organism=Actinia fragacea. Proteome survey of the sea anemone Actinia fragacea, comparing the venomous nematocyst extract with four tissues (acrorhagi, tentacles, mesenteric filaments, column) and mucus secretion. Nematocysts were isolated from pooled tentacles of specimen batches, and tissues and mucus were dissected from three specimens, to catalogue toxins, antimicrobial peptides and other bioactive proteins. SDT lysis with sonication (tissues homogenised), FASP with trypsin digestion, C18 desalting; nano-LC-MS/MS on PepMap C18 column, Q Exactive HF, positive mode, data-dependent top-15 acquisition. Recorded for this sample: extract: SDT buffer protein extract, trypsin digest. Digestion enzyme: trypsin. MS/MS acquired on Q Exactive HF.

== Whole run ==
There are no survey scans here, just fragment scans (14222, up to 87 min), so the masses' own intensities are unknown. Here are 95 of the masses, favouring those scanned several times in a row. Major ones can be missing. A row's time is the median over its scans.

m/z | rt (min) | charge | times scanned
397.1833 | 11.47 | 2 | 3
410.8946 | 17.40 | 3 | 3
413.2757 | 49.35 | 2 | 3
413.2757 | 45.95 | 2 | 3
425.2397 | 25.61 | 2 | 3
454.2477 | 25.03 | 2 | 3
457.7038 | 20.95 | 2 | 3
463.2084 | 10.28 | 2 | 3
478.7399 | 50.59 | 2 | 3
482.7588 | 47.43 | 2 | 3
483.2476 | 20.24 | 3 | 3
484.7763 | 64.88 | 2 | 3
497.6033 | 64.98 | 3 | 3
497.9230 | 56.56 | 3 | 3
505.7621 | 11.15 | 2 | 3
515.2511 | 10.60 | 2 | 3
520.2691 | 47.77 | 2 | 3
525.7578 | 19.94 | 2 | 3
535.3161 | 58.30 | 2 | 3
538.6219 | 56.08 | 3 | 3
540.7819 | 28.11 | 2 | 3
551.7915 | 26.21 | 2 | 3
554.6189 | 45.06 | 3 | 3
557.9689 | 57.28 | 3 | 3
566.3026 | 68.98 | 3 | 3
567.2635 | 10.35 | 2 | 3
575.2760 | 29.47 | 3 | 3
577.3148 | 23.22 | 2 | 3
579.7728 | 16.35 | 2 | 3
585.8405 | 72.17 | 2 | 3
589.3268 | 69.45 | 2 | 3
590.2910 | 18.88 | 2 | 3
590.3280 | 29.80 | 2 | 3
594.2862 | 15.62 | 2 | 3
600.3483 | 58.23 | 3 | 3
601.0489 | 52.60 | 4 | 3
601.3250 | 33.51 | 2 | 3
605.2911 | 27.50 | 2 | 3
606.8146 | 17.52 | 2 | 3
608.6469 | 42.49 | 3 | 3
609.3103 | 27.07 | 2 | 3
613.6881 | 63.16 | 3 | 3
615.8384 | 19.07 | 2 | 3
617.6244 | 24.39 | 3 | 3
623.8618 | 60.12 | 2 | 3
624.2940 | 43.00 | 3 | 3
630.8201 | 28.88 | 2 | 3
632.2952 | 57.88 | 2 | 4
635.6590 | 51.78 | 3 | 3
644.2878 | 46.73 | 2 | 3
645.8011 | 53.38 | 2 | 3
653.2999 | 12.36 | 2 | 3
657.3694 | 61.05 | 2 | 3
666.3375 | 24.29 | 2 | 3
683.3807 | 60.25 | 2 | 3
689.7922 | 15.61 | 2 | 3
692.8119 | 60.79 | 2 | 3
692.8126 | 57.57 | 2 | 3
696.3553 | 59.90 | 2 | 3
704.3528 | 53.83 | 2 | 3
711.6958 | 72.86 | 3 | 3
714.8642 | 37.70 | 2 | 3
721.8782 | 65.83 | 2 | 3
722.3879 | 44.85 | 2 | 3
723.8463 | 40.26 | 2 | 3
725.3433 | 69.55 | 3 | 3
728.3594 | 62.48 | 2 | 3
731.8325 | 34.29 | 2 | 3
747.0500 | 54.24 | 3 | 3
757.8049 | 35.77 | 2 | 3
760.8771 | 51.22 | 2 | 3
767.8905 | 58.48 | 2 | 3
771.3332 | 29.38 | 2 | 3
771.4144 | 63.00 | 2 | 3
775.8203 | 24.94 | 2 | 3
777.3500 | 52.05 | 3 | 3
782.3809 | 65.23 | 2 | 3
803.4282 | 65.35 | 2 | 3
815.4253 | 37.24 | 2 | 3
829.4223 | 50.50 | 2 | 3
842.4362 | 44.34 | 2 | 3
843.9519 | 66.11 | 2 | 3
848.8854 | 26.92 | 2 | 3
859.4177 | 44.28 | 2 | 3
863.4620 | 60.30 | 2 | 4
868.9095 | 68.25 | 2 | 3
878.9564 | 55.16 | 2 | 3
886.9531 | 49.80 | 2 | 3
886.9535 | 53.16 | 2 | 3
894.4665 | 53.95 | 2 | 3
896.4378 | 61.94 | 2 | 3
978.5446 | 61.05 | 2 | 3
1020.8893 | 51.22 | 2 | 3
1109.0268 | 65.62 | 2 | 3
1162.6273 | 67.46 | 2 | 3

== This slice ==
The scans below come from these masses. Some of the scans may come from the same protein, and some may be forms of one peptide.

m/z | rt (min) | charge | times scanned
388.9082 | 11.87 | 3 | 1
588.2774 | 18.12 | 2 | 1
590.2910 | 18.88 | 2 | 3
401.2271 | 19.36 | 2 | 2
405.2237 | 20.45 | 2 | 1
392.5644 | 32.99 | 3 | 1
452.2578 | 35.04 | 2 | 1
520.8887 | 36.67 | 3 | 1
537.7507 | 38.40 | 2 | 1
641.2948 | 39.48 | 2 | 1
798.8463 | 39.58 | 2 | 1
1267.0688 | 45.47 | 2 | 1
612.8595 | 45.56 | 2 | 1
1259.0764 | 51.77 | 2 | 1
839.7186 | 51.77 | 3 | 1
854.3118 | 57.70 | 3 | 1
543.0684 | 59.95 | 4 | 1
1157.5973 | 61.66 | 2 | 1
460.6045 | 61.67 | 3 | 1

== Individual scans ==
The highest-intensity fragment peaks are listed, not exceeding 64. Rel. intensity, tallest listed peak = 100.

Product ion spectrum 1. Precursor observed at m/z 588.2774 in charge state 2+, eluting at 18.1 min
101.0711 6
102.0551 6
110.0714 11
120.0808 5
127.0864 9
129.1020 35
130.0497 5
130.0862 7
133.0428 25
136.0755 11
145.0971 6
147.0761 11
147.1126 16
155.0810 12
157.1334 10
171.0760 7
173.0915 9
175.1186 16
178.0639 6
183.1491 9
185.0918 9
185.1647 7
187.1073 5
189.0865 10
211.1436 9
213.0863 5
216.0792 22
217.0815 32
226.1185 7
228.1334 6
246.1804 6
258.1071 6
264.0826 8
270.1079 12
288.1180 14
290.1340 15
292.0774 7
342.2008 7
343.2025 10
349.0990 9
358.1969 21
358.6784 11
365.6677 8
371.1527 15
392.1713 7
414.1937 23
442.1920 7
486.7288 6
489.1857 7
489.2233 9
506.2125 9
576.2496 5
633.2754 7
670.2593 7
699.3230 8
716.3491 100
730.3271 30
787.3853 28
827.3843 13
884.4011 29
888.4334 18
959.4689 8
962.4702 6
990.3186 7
First choice: TDATAPIC(+57.02)GNR 0.99
Protein: ADAM10 endopeptidase (LOC116291980, A0A6P8HQW9, Actinia tenebrosa)
Matched peaks: y6 at 716.35, b2 at 217.08, y7 at 787.39, imm. C(cam) at 133.04, y8 at 888.43, y1 at 175.12, b4-H2O at 371.15, b3 at 288.12, b3-H2O at 270.11, y6^2+ at 358.68, a2 at 189.09, y4 at 506.21, y6-NH3 at 699.32, y9 at 959.47, b5-H2O at 442.19, y4-NH3 at 489.19

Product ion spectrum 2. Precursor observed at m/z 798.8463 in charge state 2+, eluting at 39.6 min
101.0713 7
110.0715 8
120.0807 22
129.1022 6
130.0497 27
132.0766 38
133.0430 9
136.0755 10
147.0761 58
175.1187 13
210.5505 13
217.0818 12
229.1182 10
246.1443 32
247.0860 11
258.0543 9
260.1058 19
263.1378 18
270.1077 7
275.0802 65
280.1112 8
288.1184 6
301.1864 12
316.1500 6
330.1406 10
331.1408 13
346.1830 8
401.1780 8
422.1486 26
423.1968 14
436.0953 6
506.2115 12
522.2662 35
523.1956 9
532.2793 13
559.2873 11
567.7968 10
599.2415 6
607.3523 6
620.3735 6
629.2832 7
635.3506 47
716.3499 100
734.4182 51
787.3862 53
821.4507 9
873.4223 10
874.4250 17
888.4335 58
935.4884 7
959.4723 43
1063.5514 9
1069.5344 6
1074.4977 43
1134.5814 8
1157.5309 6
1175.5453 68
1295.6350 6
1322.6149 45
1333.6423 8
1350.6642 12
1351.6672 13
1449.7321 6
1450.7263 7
Against scan 1, the neutral mass is about 421.14 Da heavier. Shared peaks include that scan's y1, y4, y6, y7, y8 and y9.
First choice: NC(+57.02)FTDATAPIC(+57.02)GNR 0.99
Protein: ADAM10 endopeptidase (LOC116291980, A0A6P8HQW9, Actinia tenebrosa)
Matched peaks: y6 at 716.35, y11 at 1175.55, b2 at 275.08, y8 at 888.43, y7 at 787.39, y12 at 1322.61, y10 at 1074.50, y9 at 959.47, b3 at 422.15, imm. F at 120.08, IC(+57.02)G internal at 331.14, y1 at 175.12, y4 at 506.21, TD internal at 217.08, a2 at 247.09, b2-NH3 at 258.05, b4 at 523.20, imm. C(cam) at 133.04, y3 at 346.18, TDA-H2O internal at 270.11, y11-H2O at 1157.53, TDA internal at 288.12

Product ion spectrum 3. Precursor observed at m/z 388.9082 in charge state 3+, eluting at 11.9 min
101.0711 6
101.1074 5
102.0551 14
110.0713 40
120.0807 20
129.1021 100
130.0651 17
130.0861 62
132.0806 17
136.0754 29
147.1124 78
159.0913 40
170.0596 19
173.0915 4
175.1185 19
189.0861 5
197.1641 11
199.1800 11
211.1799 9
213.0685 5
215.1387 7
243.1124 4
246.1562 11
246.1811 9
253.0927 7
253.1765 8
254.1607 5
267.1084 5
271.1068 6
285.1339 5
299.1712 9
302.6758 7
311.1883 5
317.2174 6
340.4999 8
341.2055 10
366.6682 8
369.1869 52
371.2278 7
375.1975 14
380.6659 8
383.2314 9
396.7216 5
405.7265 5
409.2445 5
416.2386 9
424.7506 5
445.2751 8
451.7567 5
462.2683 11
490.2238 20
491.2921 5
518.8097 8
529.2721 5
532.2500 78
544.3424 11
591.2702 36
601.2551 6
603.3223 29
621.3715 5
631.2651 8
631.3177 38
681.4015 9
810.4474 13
First choice: KIIEHVQAVK 0.99
Protein: ADAM10 endopeptidase (LOC116291980, A0A6P8HQW9, Actinia tenebrosa)
Matched peaks: y1-H2O at 129.10, y1 at 147.11, y1-NH3 at 130.09, imm. H at 110.07, imm. E at 102.06, y7 at 810.45, y5 at 544.34, y8^2+ at 462.27, y6^2+ at 341.21, VQA internal at 299.17, b7-NH3^2+ at 416.24, y2 at 246.18, parent-NH3^3+ at 383.23, y6 at 681.40, y4 at 445.28, y9^2+ at 518.81, b5-NH3^2+ at 302.68, imm. Q at 101.07, y3 at 317.22, y7^2+ at 405.73, b7^2+ at 424.75, b5^2+ at 311.19, b8-NH3^2+ at 451.76, y7-H2O^2+ at 396.72, b5 at 621.37, a1 at 101.11

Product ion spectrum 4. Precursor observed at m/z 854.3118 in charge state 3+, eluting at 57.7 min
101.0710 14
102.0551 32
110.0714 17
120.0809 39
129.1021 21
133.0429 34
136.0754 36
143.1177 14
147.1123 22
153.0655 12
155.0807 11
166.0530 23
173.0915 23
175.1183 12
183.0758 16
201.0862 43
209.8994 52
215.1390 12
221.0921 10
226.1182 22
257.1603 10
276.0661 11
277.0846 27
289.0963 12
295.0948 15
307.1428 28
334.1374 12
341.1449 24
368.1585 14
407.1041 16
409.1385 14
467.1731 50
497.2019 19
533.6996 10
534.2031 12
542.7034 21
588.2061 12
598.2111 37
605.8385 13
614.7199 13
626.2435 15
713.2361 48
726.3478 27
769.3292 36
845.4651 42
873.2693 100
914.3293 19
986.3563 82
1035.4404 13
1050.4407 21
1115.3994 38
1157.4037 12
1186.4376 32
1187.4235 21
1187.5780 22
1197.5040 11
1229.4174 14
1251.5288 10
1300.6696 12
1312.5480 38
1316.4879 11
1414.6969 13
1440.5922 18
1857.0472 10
First choice: YGFEEC(+57.02)QC(+57.02)TAEAELC(+57.02)DMC(+57.02)C(+57.02)K 0.99
Protein: ADAM10 endopeptidase (LOC116291980, A0A6P8HQW9, Actinia tenebrosa)
Matched peaks: y6 at 873.27, y7 at 986.36, y3 at 467.17, y5 at 713.24, AE internal at 201.09, imm. F at 120.08, y8 at 1115.40, y4 at 598.21, imm. Y at 136.08, imm. C(cam) at 133.04, imm. E at 102.06, y9 at 1186.44, y2 at 307.14, TA internal at 173.09, y1 at 147.11, y1-H2O at 129.10, b7 at 914.33, b4 at 497.20, C(+57.02)DM internal at 407.10, AE-H2O internal at 183.08, b5 at 626.24, imm. Q at 101.07, b10-NH3 at 1229.42, b3 at 368.16, b9-H2O at 1157.40, C(+57.02)Q internal at 289.10, GFE internal at 334.14, TA-H2O internal at 155.08, C(+57.02)D internal at 276.07, b2 at 221.09

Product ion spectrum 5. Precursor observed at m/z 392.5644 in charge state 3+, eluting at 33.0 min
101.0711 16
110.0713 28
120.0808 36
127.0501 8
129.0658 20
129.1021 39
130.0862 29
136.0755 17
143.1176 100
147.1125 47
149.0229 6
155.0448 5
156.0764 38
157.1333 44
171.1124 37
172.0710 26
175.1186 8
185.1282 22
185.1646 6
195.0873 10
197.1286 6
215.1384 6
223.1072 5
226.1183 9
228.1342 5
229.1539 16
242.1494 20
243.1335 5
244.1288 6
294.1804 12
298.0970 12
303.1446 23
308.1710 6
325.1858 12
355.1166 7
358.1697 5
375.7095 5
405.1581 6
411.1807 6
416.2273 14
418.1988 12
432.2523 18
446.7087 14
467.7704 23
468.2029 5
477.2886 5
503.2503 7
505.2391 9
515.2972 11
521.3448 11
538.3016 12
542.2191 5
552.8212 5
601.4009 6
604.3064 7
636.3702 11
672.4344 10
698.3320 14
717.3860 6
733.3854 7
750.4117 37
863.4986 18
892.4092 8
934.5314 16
First choice: AGLALNDKFVK 0.99
Protein: Glyceraldehyde-3-phosphate dehydrogenase (LOC116300146, A0A6P8I9T7, Actinia tenebrosa)
Matched peaks: y1 at 147.11, y1-H2O at 129.10, y6 at 750.41, imm. F at 120.08, y1-NH3 at 130.09, y8^2+ at 467.77, b3 at 242.15, b2 at 129.07, y7 at 863.50, y7^2+ at 432.25, a2 at 101.07, y8 at 934.53, y2-NH3 at 229.15, y4 at 521.34, y5 at 636.37, NDKF internal at 505.24, y6-NH3 at 733.39, y3^2+ at 197.13, NDK internal at 358.17, y6^2+ at 375.71, y10^2+ at 552.82

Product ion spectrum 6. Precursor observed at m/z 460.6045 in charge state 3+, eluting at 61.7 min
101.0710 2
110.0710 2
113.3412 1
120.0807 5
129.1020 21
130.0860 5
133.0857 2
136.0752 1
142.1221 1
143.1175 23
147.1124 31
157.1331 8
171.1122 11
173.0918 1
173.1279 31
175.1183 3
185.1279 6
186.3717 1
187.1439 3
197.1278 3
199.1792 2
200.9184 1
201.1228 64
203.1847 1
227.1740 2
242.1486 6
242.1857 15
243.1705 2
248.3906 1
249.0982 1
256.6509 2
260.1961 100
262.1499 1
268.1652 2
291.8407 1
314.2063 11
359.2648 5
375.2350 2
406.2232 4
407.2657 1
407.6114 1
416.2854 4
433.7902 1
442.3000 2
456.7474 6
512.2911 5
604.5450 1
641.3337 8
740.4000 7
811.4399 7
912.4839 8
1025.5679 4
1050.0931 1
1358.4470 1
First choice: GLAILTAVEHLSR 0.99
Protein: Uncharacterized protein LOC116301932 (LOC116301932, A0A6P8IJP1, Actinia tenebrosa)
Matched peaks: a2 at 143.12, b2 at 171.11, y8 at 912.48, y5 at 641.33, y7 at 811.44, y6 at 740.40, b3 at 242.15, y8^2+ at 456.75, y4 at 512.29, y9 at 1025.57, y7^2+ at 406.22, y1 at 175.12, y4^2+ at 256.65, y3 at 375.24, imm. H at 110.07, y2 at 262.15

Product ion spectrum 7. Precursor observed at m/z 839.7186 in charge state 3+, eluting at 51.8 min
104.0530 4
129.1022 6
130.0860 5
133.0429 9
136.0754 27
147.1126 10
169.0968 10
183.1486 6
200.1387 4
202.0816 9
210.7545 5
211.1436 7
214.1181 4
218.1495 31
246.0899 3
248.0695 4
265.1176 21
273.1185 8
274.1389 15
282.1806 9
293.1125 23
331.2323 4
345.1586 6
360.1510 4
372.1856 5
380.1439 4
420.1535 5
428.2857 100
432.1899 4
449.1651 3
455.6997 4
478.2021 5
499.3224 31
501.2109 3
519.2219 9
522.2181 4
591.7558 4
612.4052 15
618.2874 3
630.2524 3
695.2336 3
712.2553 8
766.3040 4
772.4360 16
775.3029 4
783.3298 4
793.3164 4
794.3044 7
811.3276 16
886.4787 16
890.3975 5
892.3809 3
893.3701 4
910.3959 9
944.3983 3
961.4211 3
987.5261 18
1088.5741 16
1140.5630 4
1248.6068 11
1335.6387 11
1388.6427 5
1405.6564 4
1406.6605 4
First choice: YESSMNVVSNASC(+57.02)TTNC(+57.02)LAPIAK 0.99
Protein: Glyceraldehyde-3-phosphate dehydrogenase (LOC116300146, A0A6P8I9T7, Actinia tenebrosa)
Matched peaks: y4 at 428.29, y5 at 499.32, y2 at 218.15, imm. Y at 136.08, b2 at 293.11, a2 at 265.12, y9 at 987.53, y10 at 1088.57, y7 at 772.44, b7 at 811.33, y8 at 886.48, y6 at 612.41, y12 at 1335.64, y11 at 1248.61, y1 at 147.11, AP internal at 169.10, SN internal at 202.08, LAP internal at 282.18, b8 at 910.40, imm. C(cam) at 133.04, SNA internal at 273.12, b6 at 712.26, PI internal at 211.14, b7-NH3 at 794.30, PI-CO internal at 183.15, MNV internal at 345.16, y1-H2O at 129.10, y1-NH3 at 130.09, SSMN internal at 420.15, VSNA internal at 372.19, NV internal at 214.12, SMNV internal at 432.19, y2-H2O at 200.14, y13 at 1406.66, b8-NH3 at 893.37, a7 at 783.33, imm. M at 104.05, b3 at 380.14, SC(+57.02) internal at 248.07, b7-H2O at 793.32, SNAS internal at 360.15, y3 at 331.23, b8-H2O at 892.38, b6-NH3 at 695.23, b4-H2O at 449.17, MN internal at 246.09

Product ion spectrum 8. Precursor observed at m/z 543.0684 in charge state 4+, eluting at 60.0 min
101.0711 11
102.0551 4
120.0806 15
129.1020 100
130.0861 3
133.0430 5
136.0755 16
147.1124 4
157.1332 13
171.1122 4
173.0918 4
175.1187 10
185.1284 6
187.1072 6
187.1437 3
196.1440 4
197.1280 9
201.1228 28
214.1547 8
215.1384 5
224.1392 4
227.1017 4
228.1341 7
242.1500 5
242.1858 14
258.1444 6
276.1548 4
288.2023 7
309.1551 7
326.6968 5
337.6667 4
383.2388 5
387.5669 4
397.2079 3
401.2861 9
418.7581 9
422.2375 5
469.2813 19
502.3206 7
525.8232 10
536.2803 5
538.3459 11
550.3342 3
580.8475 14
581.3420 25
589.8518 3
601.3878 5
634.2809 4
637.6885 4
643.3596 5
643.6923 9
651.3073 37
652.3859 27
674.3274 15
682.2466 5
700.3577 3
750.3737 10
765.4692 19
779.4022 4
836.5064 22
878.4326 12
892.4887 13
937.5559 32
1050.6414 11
First choice: IKPPNLNDVQLTAINHLIR 0.99
Protein: Uncharacterized protein LOC116301932 (LOC116301932, A0A6P8IJP1, Actinia tenebrosa)
Matched peaks: PPNLND internal at 651.31, y8 at 937.56, y5 at 652.39, y10-NH3^2+ at 581.34, y7 at 836.51, y6 at 765.47, y8^2+ at 469.28, b2 at 242.19, y10-H2O^2+ at 580.85, b8 at 892.49, y4 at 538.35, imm. Q at 101.07, y9 at 1050.64, y1 at 175.12, y9^2+ at 525.82, y3 at 401.29, y7^2+ at 418.76, y17^3+ iso1 at 643.69, PPN internal at 309.16, y2 at 288.20, y6^2+ at 383.24, y17^3+ at 643.36, PPNLN internal at 536.28, y5^2+ at 326.70, PPNL internal at 422.24, b5 at 550.33, y10^2+ at 589.85

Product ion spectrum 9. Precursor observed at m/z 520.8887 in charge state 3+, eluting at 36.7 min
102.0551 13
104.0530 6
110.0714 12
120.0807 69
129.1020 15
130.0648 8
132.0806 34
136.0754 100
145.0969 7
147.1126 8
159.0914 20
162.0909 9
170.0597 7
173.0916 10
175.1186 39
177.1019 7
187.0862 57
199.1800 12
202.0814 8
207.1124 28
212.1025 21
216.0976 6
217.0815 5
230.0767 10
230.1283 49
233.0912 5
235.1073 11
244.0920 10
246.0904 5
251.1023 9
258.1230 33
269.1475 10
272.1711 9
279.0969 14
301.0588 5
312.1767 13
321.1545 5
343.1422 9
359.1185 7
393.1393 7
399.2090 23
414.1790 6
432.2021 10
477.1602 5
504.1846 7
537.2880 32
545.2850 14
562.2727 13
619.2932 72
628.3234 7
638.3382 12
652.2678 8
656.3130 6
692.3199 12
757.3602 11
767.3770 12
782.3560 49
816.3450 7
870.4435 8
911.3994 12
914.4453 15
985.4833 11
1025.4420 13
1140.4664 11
First choice: AWYDNEYGYSHR 0.99
Protein: Glyceraldehyde-3-phosphate dehydrogenase (LOC116300146, A0A6P8I9T7, Actinia tenebrosa)
Matched peaks: imm. Y at 136.08, y5 at 619.29, a2 at 230.13, y6 at 782.36, y1 at 175.12, b2 at 258.12, y3 at 399.21, imm. W at 159.09, YD internal at 279.10, y2 at 312.18, imm. E at 102.06, y4 at 562.27, y8 at 1025.44, y7 at 911.40, imm. H at 110.07, y9 at 1140.47, DN internal at 230.08, NE internal at 244.09, YS internal at 251.10, y10^2+ at 652.27, DN-CO internal at 202.08, YDN internal at 393.14, DNE internal at 359.12, NE-CO internal at 216.10, YS-H2O internal at 233.09

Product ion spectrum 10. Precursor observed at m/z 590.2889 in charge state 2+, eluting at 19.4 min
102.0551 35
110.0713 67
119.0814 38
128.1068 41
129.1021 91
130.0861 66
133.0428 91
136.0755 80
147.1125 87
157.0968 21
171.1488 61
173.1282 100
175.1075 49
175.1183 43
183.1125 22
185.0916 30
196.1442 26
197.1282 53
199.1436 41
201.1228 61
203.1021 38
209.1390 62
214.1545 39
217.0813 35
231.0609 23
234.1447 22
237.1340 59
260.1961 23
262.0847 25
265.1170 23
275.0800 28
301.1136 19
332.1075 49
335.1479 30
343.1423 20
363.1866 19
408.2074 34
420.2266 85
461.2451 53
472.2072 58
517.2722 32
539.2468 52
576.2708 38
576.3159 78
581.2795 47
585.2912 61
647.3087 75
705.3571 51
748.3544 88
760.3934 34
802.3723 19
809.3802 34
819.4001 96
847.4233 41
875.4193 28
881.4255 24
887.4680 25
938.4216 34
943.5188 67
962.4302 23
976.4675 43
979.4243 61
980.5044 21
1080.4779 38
First choice: QLEGNVMSSSK 0.90
Protein: Protein CASC4-like isoform X1 (LOC116302212, A0A6P8IKI6, Actinia tenebrosa)
Matched peaks: y1-H2O at 129.10, y1 at 147.11, y1-NH3 at 130.09, y5 at 539.25, parent-H2O^2+ at 581.28, a2 at 214.15, imm. E at 102.06, y8 at 809.38, y9 at 938.42, y4 at 408.21, y2 at 234.14
Likely co-fragmented peptide: TTTDLADATNR (2+), giving y1 at 175.12, b2 at 203.10, y4 at 461.25, y5 at 576.27, y6 at 647.31, y7 at 760.39, y8 at 875.42, y9 at 976.47

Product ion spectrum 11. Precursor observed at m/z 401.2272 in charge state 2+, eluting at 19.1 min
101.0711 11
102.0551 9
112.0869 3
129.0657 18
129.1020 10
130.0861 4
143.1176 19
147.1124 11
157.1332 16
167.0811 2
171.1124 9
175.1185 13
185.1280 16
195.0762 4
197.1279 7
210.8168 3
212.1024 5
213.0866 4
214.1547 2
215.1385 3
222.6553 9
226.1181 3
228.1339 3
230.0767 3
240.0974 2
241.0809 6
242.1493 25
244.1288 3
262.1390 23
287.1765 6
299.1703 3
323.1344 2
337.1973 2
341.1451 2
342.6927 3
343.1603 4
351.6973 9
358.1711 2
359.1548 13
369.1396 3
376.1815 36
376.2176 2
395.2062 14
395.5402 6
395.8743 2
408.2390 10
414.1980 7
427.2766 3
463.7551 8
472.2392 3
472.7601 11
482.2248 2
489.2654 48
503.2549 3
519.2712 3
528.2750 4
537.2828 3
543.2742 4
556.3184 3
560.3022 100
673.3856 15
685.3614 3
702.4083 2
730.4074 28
Relative to scan 5, this peptide measures about 374.23 Da lighter. Recurring here: that scan's b2, b3 and y1. Shifted by that mass: scan 5's y5 to 262.14 (y2 here), y6 to 376.18 (y3 here), y7 to 489.27 (y4 here), y8 to 560.30 (y5 here).
First choice: AGLALNDK 0.99
Protein: Glyceraldehyde-3-phosphate dehydrogenase (LOC116300146, A0A6P8I9T7, Actinia tenebrosa)
Matched peaks: y5 at 560.30, y4 at 489.27, y3 at 376.18, y7 at 730.41, b3 at 242.15, y2 at 262.14, GL-CO internal at 143.12, b2 at 129.07, LA internal at 185.13, LA-CO internal at 157.13, y6 at 673.39, y3-NH3 at 359.15, y1 at 147.11, a2 at 101.07, y1-H2O at 129.10, GL internal at 171.11, ALND internal at 414.20, LND internal at 343.16, y1-NH3 at 130.09, y5-NH3 at 543.27, ALN internal at 299.17, ND internal at 230.08, LN internal at 228.13, y2-H2O at 244.13, y4-NH3 at 472.24, a3 at 214.15, y6^2+ at 337.20, y3-H2O at 358.17

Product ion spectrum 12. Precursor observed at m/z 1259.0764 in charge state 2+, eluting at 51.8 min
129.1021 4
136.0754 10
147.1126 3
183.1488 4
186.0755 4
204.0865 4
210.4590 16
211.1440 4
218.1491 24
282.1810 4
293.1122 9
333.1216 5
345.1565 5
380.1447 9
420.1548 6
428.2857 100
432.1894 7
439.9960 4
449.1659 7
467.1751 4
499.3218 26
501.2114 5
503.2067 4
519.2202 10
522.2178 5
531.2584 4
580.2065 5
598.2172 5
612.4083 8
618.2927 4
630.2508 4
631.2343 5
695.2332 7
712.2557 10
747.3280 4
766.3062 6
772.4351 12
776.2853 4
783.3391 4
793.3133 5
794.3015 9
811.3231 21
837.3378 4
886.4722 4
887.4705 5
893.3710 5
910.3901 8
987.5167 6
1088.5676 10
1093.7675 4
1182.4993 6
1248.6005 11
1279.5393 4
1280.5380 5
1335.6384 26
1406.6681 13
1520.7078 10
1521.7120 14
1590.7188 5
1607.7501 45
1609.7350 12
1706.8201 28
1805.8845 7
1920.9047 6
Same neutral mass as scan 7, at another charge and at about the same time. The peaks in common include scan 7's y6, y7, y8, y9, y10, y11, y12 and y13.
First choice: YESSMNVVSNASC(+57.02)TTNC(+57.02)LAPIAK 0.99
Protein: Glyceraldehyde-3-phosphate dehydrogenase (LOC116300146, A0A6P8I9T7, Actinia tenebrosa)
Matched peaks: y4 at 428.29, y15 at 1607.75, y16 at 1706.82, y5 at 499.32, y12 at 1335.64, y2 at 218.15, b7 at 811.32, y14 iso1 at 1521.71, y13 at 1406.67, y7 at 772.44, y11 at 1248.60, y10 at 1088.57, y14 at 1520.71, imm. Y at 136.08, b6 at 712.26, b3 at 380.14, b2 at 293.11, b7-NH3 at 794.30, b8 at 910.39, y6 at 612.41, SMNV internal at 432.19, b6-NH3 at 695.23, b4-H2O at 449.17, y17 at 1805.88, y9 at 987.52, SSMN internal at 420.15, b11 at 1182.50, MNV internal at 345.16, b8-NH3 at 893.37, SMN internal at 333.12, y15-NH3 at 1590.72, b7-H2O at 793.31, b5-H2O at 580.21, b5 at 598.22, PI-CO internal at 183.15, y8 at 886.47, PI internal at 211.14, y1-H2O at 129.10, LAP internal at 282.18, b4 at 467.18, y1 at 147.11

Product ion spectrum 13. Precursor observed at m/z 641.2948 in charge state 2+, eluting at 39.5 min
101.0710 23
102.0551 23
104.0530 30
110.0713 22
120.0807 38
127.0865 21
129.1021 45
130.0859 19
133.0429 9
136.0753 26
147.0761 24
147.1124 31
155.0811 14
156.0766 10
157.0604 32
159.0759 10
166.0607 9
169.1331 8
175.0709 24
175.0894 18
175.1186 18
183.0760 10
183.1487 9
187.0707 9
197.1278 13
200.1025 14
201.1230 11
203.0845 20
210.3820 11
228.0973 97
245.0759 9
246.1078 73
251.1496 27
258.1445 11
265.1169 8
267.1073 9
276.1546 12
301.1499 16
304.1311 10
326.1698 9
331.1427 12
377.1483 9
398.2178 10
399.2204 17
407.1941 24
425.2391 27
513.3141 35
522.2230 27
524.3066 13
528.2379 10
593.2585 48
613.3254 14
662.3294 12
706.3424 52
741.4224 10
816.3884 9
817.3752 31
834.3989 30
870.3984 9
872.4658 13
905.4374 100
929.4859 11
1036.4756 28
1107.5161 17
First choice: SSAMAQIADMEK 0.99
Protein: Protein CASC4-like isoform X1 (LOC116302212, A0A6P8IKI6, Actinia tenebrosa)
Matched peaks: y8 at 905.44, b3-H2O at 228.10, b3 at 246.11, y6 at 706.34, y5 at 593.26, y1-H2O at 129.10, b2-H2O at 157.06, y7-NH3 at 817.38, y1 at 147.11, y7 at 834.40, imm. M at 104.05, y9 at 1036.48, y4 at 522.22, y3 at 407.19, b2 at 175.07, a2 at 147.08, imm. Q at 101.07, imm. E at 102.06, AM internal at 203.08, y1-NH3 at 130.09, AM-CO internal at 175.09, y10 at 1107.52, AQ internal at 200.10, y2 at 276.15, MAQ internal at 331.14, y2-H2O at 258.14, SA internal at 159.08, b4 at 377.15, y7-H2O at 816.39, AD internal at 187.07

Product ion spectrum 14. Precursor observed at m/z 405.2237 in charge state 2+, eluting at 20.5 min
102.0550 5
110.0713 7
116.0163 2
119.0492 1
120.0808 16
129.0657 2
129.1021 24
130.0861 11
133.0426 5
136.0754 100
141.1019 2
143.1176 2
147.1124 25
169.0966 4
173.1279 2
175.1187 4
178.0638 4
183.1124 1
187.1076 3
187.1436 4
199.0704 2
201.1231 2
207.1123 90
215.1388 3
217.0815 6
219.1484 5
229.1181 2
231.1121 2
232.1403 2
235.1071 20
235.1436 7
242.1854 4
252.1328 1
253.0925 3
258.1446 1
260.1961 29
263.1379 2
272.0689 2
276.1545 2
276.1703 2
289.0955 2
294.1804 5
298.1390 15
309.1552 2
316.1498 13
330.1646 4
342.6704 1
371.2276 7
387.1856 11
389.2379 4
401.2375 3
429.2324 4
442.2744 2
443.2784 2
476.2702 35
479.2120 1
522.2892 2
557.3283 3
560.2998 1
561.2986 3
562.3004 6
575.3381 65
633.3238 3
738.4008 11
First choice: AYVSELK 0.99
Protein: Glutamate dehydrogenase (LOC116301251, A0A6P8IH17, Actinia tenebrosa)
Matched peaks: imm. Y at 136.08, a2 at 207.11, y5 at 575.34, y4 at 476.27, y2 at 260.20, y1 at 147.11, y1-H2O at 129.10, b2 at 235.11, VSE-H2O internal at 298.14, VSE internal at 316.15, y6 at 738.40, y1-NH3 at 130.09, YV-CO internal at 235.14, y3-H2O at 371.23, SE internal at 217.08, imm. E at 102.06, SEL internal at 330.16, y2-H2O at 242.19, y3 at 389.24, VS-H2O internal at 169.10, VSEL internal at 429.23, VS internal at 187.11, y5-H2O at 557.33, YV internal at 263.14, SE-H2O internal at 199.07, YVSE internal at 479.21

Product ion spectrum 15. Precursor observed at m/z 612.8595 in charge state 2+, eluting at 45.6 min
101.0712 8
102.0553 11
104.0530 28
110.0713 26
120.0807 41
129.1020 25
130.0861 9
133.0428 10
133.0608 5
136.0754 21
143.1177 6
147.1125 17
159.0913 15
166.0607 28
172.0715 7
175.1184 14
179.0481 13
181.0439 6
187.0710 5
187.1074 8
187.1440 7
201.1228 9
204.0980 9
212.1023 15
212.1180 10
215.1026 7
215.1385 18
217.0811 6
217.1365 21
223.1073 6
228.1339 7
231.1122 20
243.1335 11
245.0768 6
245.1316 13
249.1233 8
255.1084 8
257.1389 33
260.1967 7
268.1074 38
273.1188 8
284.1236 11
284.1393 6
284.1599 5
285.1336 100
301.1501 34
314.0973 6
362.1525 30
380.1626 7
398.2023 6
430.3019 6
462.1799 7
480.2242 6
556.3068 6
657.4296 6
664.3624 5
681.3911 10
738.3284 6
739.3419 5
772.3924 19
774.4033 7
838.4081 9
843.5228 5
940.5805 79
First choice: FHPSVNLGILK 0.99
Protein: Glutamate dehydrogenase (LOC116301251, A0A6P8IH17, Actinia tenebrosa)
Matched peaks: b2 at 285.13, y9 at 940.58, imm. F at 120.08, SVN internal at 301.15, a2 at 257.14, imm. H at 110.07, y1-H2O at 129.10, y1 at 147.11, y1-NH3 at 130.09, y2 at 260.20, y4 at 430.30, PSVN internal at 398.20, y6 at 657.43, PSV internal at 284.16, y8 at 843.52

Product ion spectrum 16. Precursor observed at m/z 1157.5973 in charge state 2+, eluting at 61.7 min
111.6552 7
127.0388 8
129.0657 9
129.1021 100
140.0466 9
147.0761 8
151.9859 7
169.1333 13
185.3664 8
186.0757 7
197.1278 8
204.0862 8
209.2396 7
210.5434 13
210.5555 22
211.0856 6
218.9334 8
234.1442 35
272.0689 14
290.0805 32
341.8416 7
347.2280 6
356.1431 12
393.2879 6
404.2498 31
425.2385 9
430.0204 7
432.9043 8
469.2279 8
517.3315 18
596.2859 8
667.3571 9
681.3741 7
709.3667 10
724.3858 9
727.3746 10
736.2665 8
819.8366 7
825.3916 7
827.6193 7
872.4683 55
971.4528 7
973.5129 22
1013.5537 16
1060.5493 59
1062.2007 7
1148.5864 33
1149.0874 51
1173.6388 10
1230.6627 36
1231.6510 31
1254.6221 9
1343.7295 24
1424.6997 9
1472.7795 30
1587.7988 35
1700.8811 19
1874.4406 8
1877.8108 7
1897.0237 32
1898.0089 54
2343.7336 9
First choice: EC(+57.02)KPVIDELGISTPEELGISK 0.99
Protein: Cytochrome c oxidase subunit 5A, mitochondrial (LOC116286447, A0A6P8GZ86, Actinia tenebrosa)
Matched peaks: y1-H2O at 129.10, y10 at 1060.55, y8 at 872.47, parent-NH3^2+ at 1149.09, y12 at 1230.66, y2 at 234.14, y15 at 1587.80, parent-H2O^2+ at 1148.59, b2 at 290.08, y18 at 1897.02, y4 at 404.25, y14 at 1472.78, y13 at 1343.73, y9 at 973.51, y16 at 1700.88, y5 at 517.33, b2-H2O at 272.07, PV-CO internal at 169.13, PEE internal at 356.14, y11 at 1173.64, b6 at 727.37, b6-H2O at 709.37, b11 at 1254.62, PVID internal at 425.24, b13-H2O at 1424.70, PEEL internal at 469.23, b5-H2O at 596.29, PV internal at 197.13, b7-NH3 at 825.39, b8 at 971.45, y3 at 347.23

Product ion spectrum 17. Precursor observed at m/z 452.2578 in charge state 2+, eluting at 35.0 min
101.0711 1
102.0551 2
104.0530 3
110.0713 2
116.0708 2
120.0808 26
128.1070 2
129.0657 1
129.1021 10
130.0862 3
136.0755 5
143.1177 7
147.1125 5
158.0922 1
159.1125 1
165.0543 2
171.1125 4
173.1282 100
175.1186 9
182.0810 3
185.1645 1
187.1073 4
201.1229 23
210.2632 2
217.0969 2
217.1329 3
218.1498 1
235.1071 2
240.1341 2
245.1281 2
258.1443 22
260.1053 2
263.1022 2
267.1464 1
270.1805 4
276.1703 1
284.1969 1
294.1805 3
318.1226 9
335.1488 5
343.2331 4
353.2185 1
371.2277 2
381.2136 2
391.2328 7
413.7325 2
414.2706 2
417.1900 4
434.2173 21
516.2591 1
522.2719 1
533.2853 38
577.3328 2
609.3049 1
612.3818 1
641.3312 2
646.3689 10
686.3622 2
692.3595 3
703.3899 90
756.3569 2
First choice: SLGLVVC(+57.02)R 0.99
Protein: U6 snRNA-associated Sm-like protein LSm7 (LOC116290990, A0A6P8HMU2, Actinia tenebrosa)
Matched peaks: a2 at 173.13, y6 at 703.39, y4 at 533.29, b2 at 201.12, b3 at 258.14, y3 at 434.22, y5 at 646.37, y1 at 175.12, y2-NH3 at 318.12, LG-CO internal at 143.12, y2 at 335.15, GLV internal at 270.18, y3-NH3 at 417.19, LG internal at 171.11, a4 at 343.23, b4 at 371.23, VC(+57.02) internal at 260.11, b3-H2O at 240.13, y6-NH3 at 686.36, y4-NH3 at 516.26, y4^2+ at 267.15, LGL internal at 284.20, b4-H2O at 353.22, y1-NH3 at 158.09

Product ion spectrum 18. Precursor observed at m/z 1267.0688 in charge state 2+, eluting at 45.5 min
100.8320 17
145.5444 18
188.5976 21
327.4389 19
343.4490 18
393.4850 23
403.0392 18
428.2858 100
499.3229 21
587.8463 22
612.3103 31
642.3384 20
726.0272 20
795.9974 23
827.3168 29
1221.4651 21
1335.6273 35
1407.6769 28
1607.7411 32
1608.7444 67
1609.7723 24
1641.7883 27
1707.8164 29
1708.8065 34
Relative to scan 12, the neutral mass is about 15.98 Da heavier. Shared peaks include that scan's y4, y5, y12 and y15. Shifted by that mass: that scan's b7 to 827.32.
First choice: YESSM(+15.99)NVVSNASC(+57.02)TTNC(+57.02)LAPIAK 0.60 or another sequence or form 0.40
Protein: Glyceraldehyde-3-phosphate dehydrogenase (LOC116300146, A0A6P8I9T7, Actinia tenebrosa), if the peptide is right
Matched peaks: y4 at 428.29, y12 at 1335.63, y15 at 1607.74, b7 at 827.32, y5 at 499.32

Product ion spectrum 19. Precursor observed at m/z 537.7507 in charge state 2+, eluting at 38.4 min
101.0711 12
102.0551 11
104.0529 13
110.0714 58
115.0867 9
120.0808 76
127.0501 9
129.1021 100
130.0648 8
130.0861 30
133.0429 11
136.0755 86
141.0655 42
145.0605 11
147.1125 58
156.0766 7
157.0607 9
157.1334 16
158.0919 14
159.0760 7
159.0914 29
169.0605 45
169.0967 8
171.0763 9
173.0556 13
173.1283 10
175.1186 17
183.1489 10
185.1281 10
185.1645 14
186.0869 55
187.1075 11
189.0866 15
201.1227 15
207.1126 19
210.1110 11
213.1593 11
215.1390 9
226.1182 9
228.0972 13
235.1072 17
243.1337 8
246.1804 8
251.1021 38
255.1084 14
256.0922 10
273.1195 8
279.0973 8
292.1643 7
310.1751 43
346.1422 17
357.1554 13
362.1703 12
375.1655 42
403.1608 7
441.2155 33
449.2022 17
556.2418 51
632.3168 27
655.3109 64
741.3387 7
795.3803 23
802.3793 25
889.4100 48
First choice: ANSFVDMYK 0.99
Protein: Protein CASC4-like isoform X1 (LOC116302212, A0A6P8IKI6, Actinia tenebrosa)
Matched peaks: y1-H2O at 129.10, imm. Y at 136.08, imm. F at 120.08, y5 at 655.31, y1 at 147.11, b2 at 186.09, y4 at 556.24, y7 at 889.41, b2-NH3 at 169.06, y2 at 310.18, y3 at 441.22, y1-NH3 at 130.09, y6 at 802.38, SF-CO internal at 207.11, VDM internal at 346.14, SFVD internal at 449.20, SF internal at 235.11, a2 at 158.09, b3-H2O at 255.11, imm. M at 104.05, FVD internal at 362.17, b3-NH3 at 256.09, b3 at 273.12, y2-H2O at 292.16, b4-NH3 at 403.16

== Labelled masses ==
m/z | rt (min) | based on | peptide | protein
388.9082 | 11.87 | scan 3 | KIIEHVQAVK | ADAM10 endopeptidase (A0A6P8HQW9)
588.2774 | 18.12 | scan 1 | TDATAPIC(+57.02)GNR | ADAM10 endopeptidase (A0A6P8HQW9)
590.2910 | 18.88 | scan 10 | QLEGNVMSSSK | Protein CASC4-like isoform X1 (A0A6P8IKI6)
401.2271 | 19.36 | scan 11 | AGLALNDK | Glyceraldehyde-3-phosphate dehydrogenase (A0A6P8I9T7)
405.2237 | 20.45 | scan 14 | AYVSELK | Glutamate dehydrogenase (A0A6P8IH17)
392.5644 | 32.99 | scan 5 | AGLALNDKFVK | Glyceraldehyde-3-phosphate dehydrogenase (A0A6P8I9T7)
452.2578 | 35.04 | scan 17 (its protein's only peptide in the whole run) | SLGLVVC(+57.02)R | U6 snRNA-associated Sm-like protein LSm7 (A0A6P8HMU2) (rests on one peptide)
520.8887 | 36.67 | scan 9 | AWYDNEYGYSHR | Glyceraldehyde-3-phosphate dehydrogenase (A0A6P8I9T7)
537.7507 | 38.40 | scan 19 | ANSFVDMYK | Protein CASC4-like isoform X1 (A0A6P8IKI6)
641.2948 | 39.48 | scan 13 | SSAMAQIADMEK | Protein CASC4-like isoform X1 (A0A6P8IKI6)
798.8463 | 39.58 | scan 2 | NC(+57.02)FTDATAPIC(+57.02)GNR | ADAM10 endopeptidase (A0A6P8HQW9)
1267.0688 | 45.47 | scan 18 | YESSM(+15.99)NVVSNASC(+57.02)TTNC(+57.02)LAPIAK (uncertain) | Glyceraldehyde-3-phosphate dehydrogenase (A0A6P8I9T7), if the peptide is right
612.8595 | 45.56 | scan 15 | FHPSVNLGILK | Glutamate dehydrogenase (A0A6P8IH17)
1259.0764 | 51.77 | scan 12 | YESSMNVVSNASC(+57.02)TTNC(+57.02)LAPIAK | Glyceraldehyde-3-phosphate dehydrogenase (A0A6P8I9T7)
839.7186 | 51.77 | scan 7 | YESSMNVVSNASC(+57.02)TTNC(+57.02)LAPIAK | Glyceraldehyde-3-phosphate dehydrogenase (A0A6P8I9T7)
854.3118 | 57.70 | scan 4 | YGFEEC(+57.02)QC(+57.02)TAEAELC(+57.02)DMC(+57.02)C(+57.02)K | ADAM10 endopeptidase (A0A6P8HQW9)
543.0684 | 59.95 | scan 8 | IKPPNLNDVQLTAINHLIR | Uncharacterized protein LOC116301932 (A0A6P8IJP1)
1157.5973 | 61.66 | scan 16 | EC(+57.02)KPVIDELGISTPEELGISK | Cytochrome c oxidase subunit 5A, mitochondrial (A0A6P8GZ86)
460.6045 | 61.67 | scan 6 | GLAILTAVEHLSR | Uncharacterized protein LOC116301932 (A0A6P8IJP1)

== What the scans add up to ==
- Scans 1, 2, 3 and 4: 4 peptides of ADAM10 endopeptidase (LOC116291980, A0A6P8HQW9, Actinia tenebrosa). These scans cover residues 229-238, 432-445 and 557-576 of its 723 residues.
- Scans 5, 7, 9, 11 and 12: 4 peptides of Glyceraldehyde-3-phosphate dehydrogenase (LOC116300146, A0A6P8I9T7, Actinia tenebrosa). These scans cover residues 139-161, 299-309 and 312-323 of its 335 residues. Scan 18 may belong here too.
- Scans 6 and 8: 2 peptides of Uncharacterized protein LOC116301932 (LOC116301932, A0A6P8IJP1, Actinia tenebrosa). These scans cover residues 302-320 and 337-349 of its 780 residues.
- Scans 10, 13 and 19: 3 peptides of Protein CASC4-like isoform X1 (LOC116302212, A0A6P8IKI6, Actinia tenebrosa). These scans cover residues 68-79, 83-93 and 151-159 of its 387 residues.
- Scans 14 and 15: 2 peptides of Glutamate dehydrogenase (LOC116301251, A0A6P8IH17, Actinia tenebrosa). These scans cover residues 138-148 and 321-327 of its 490 residues.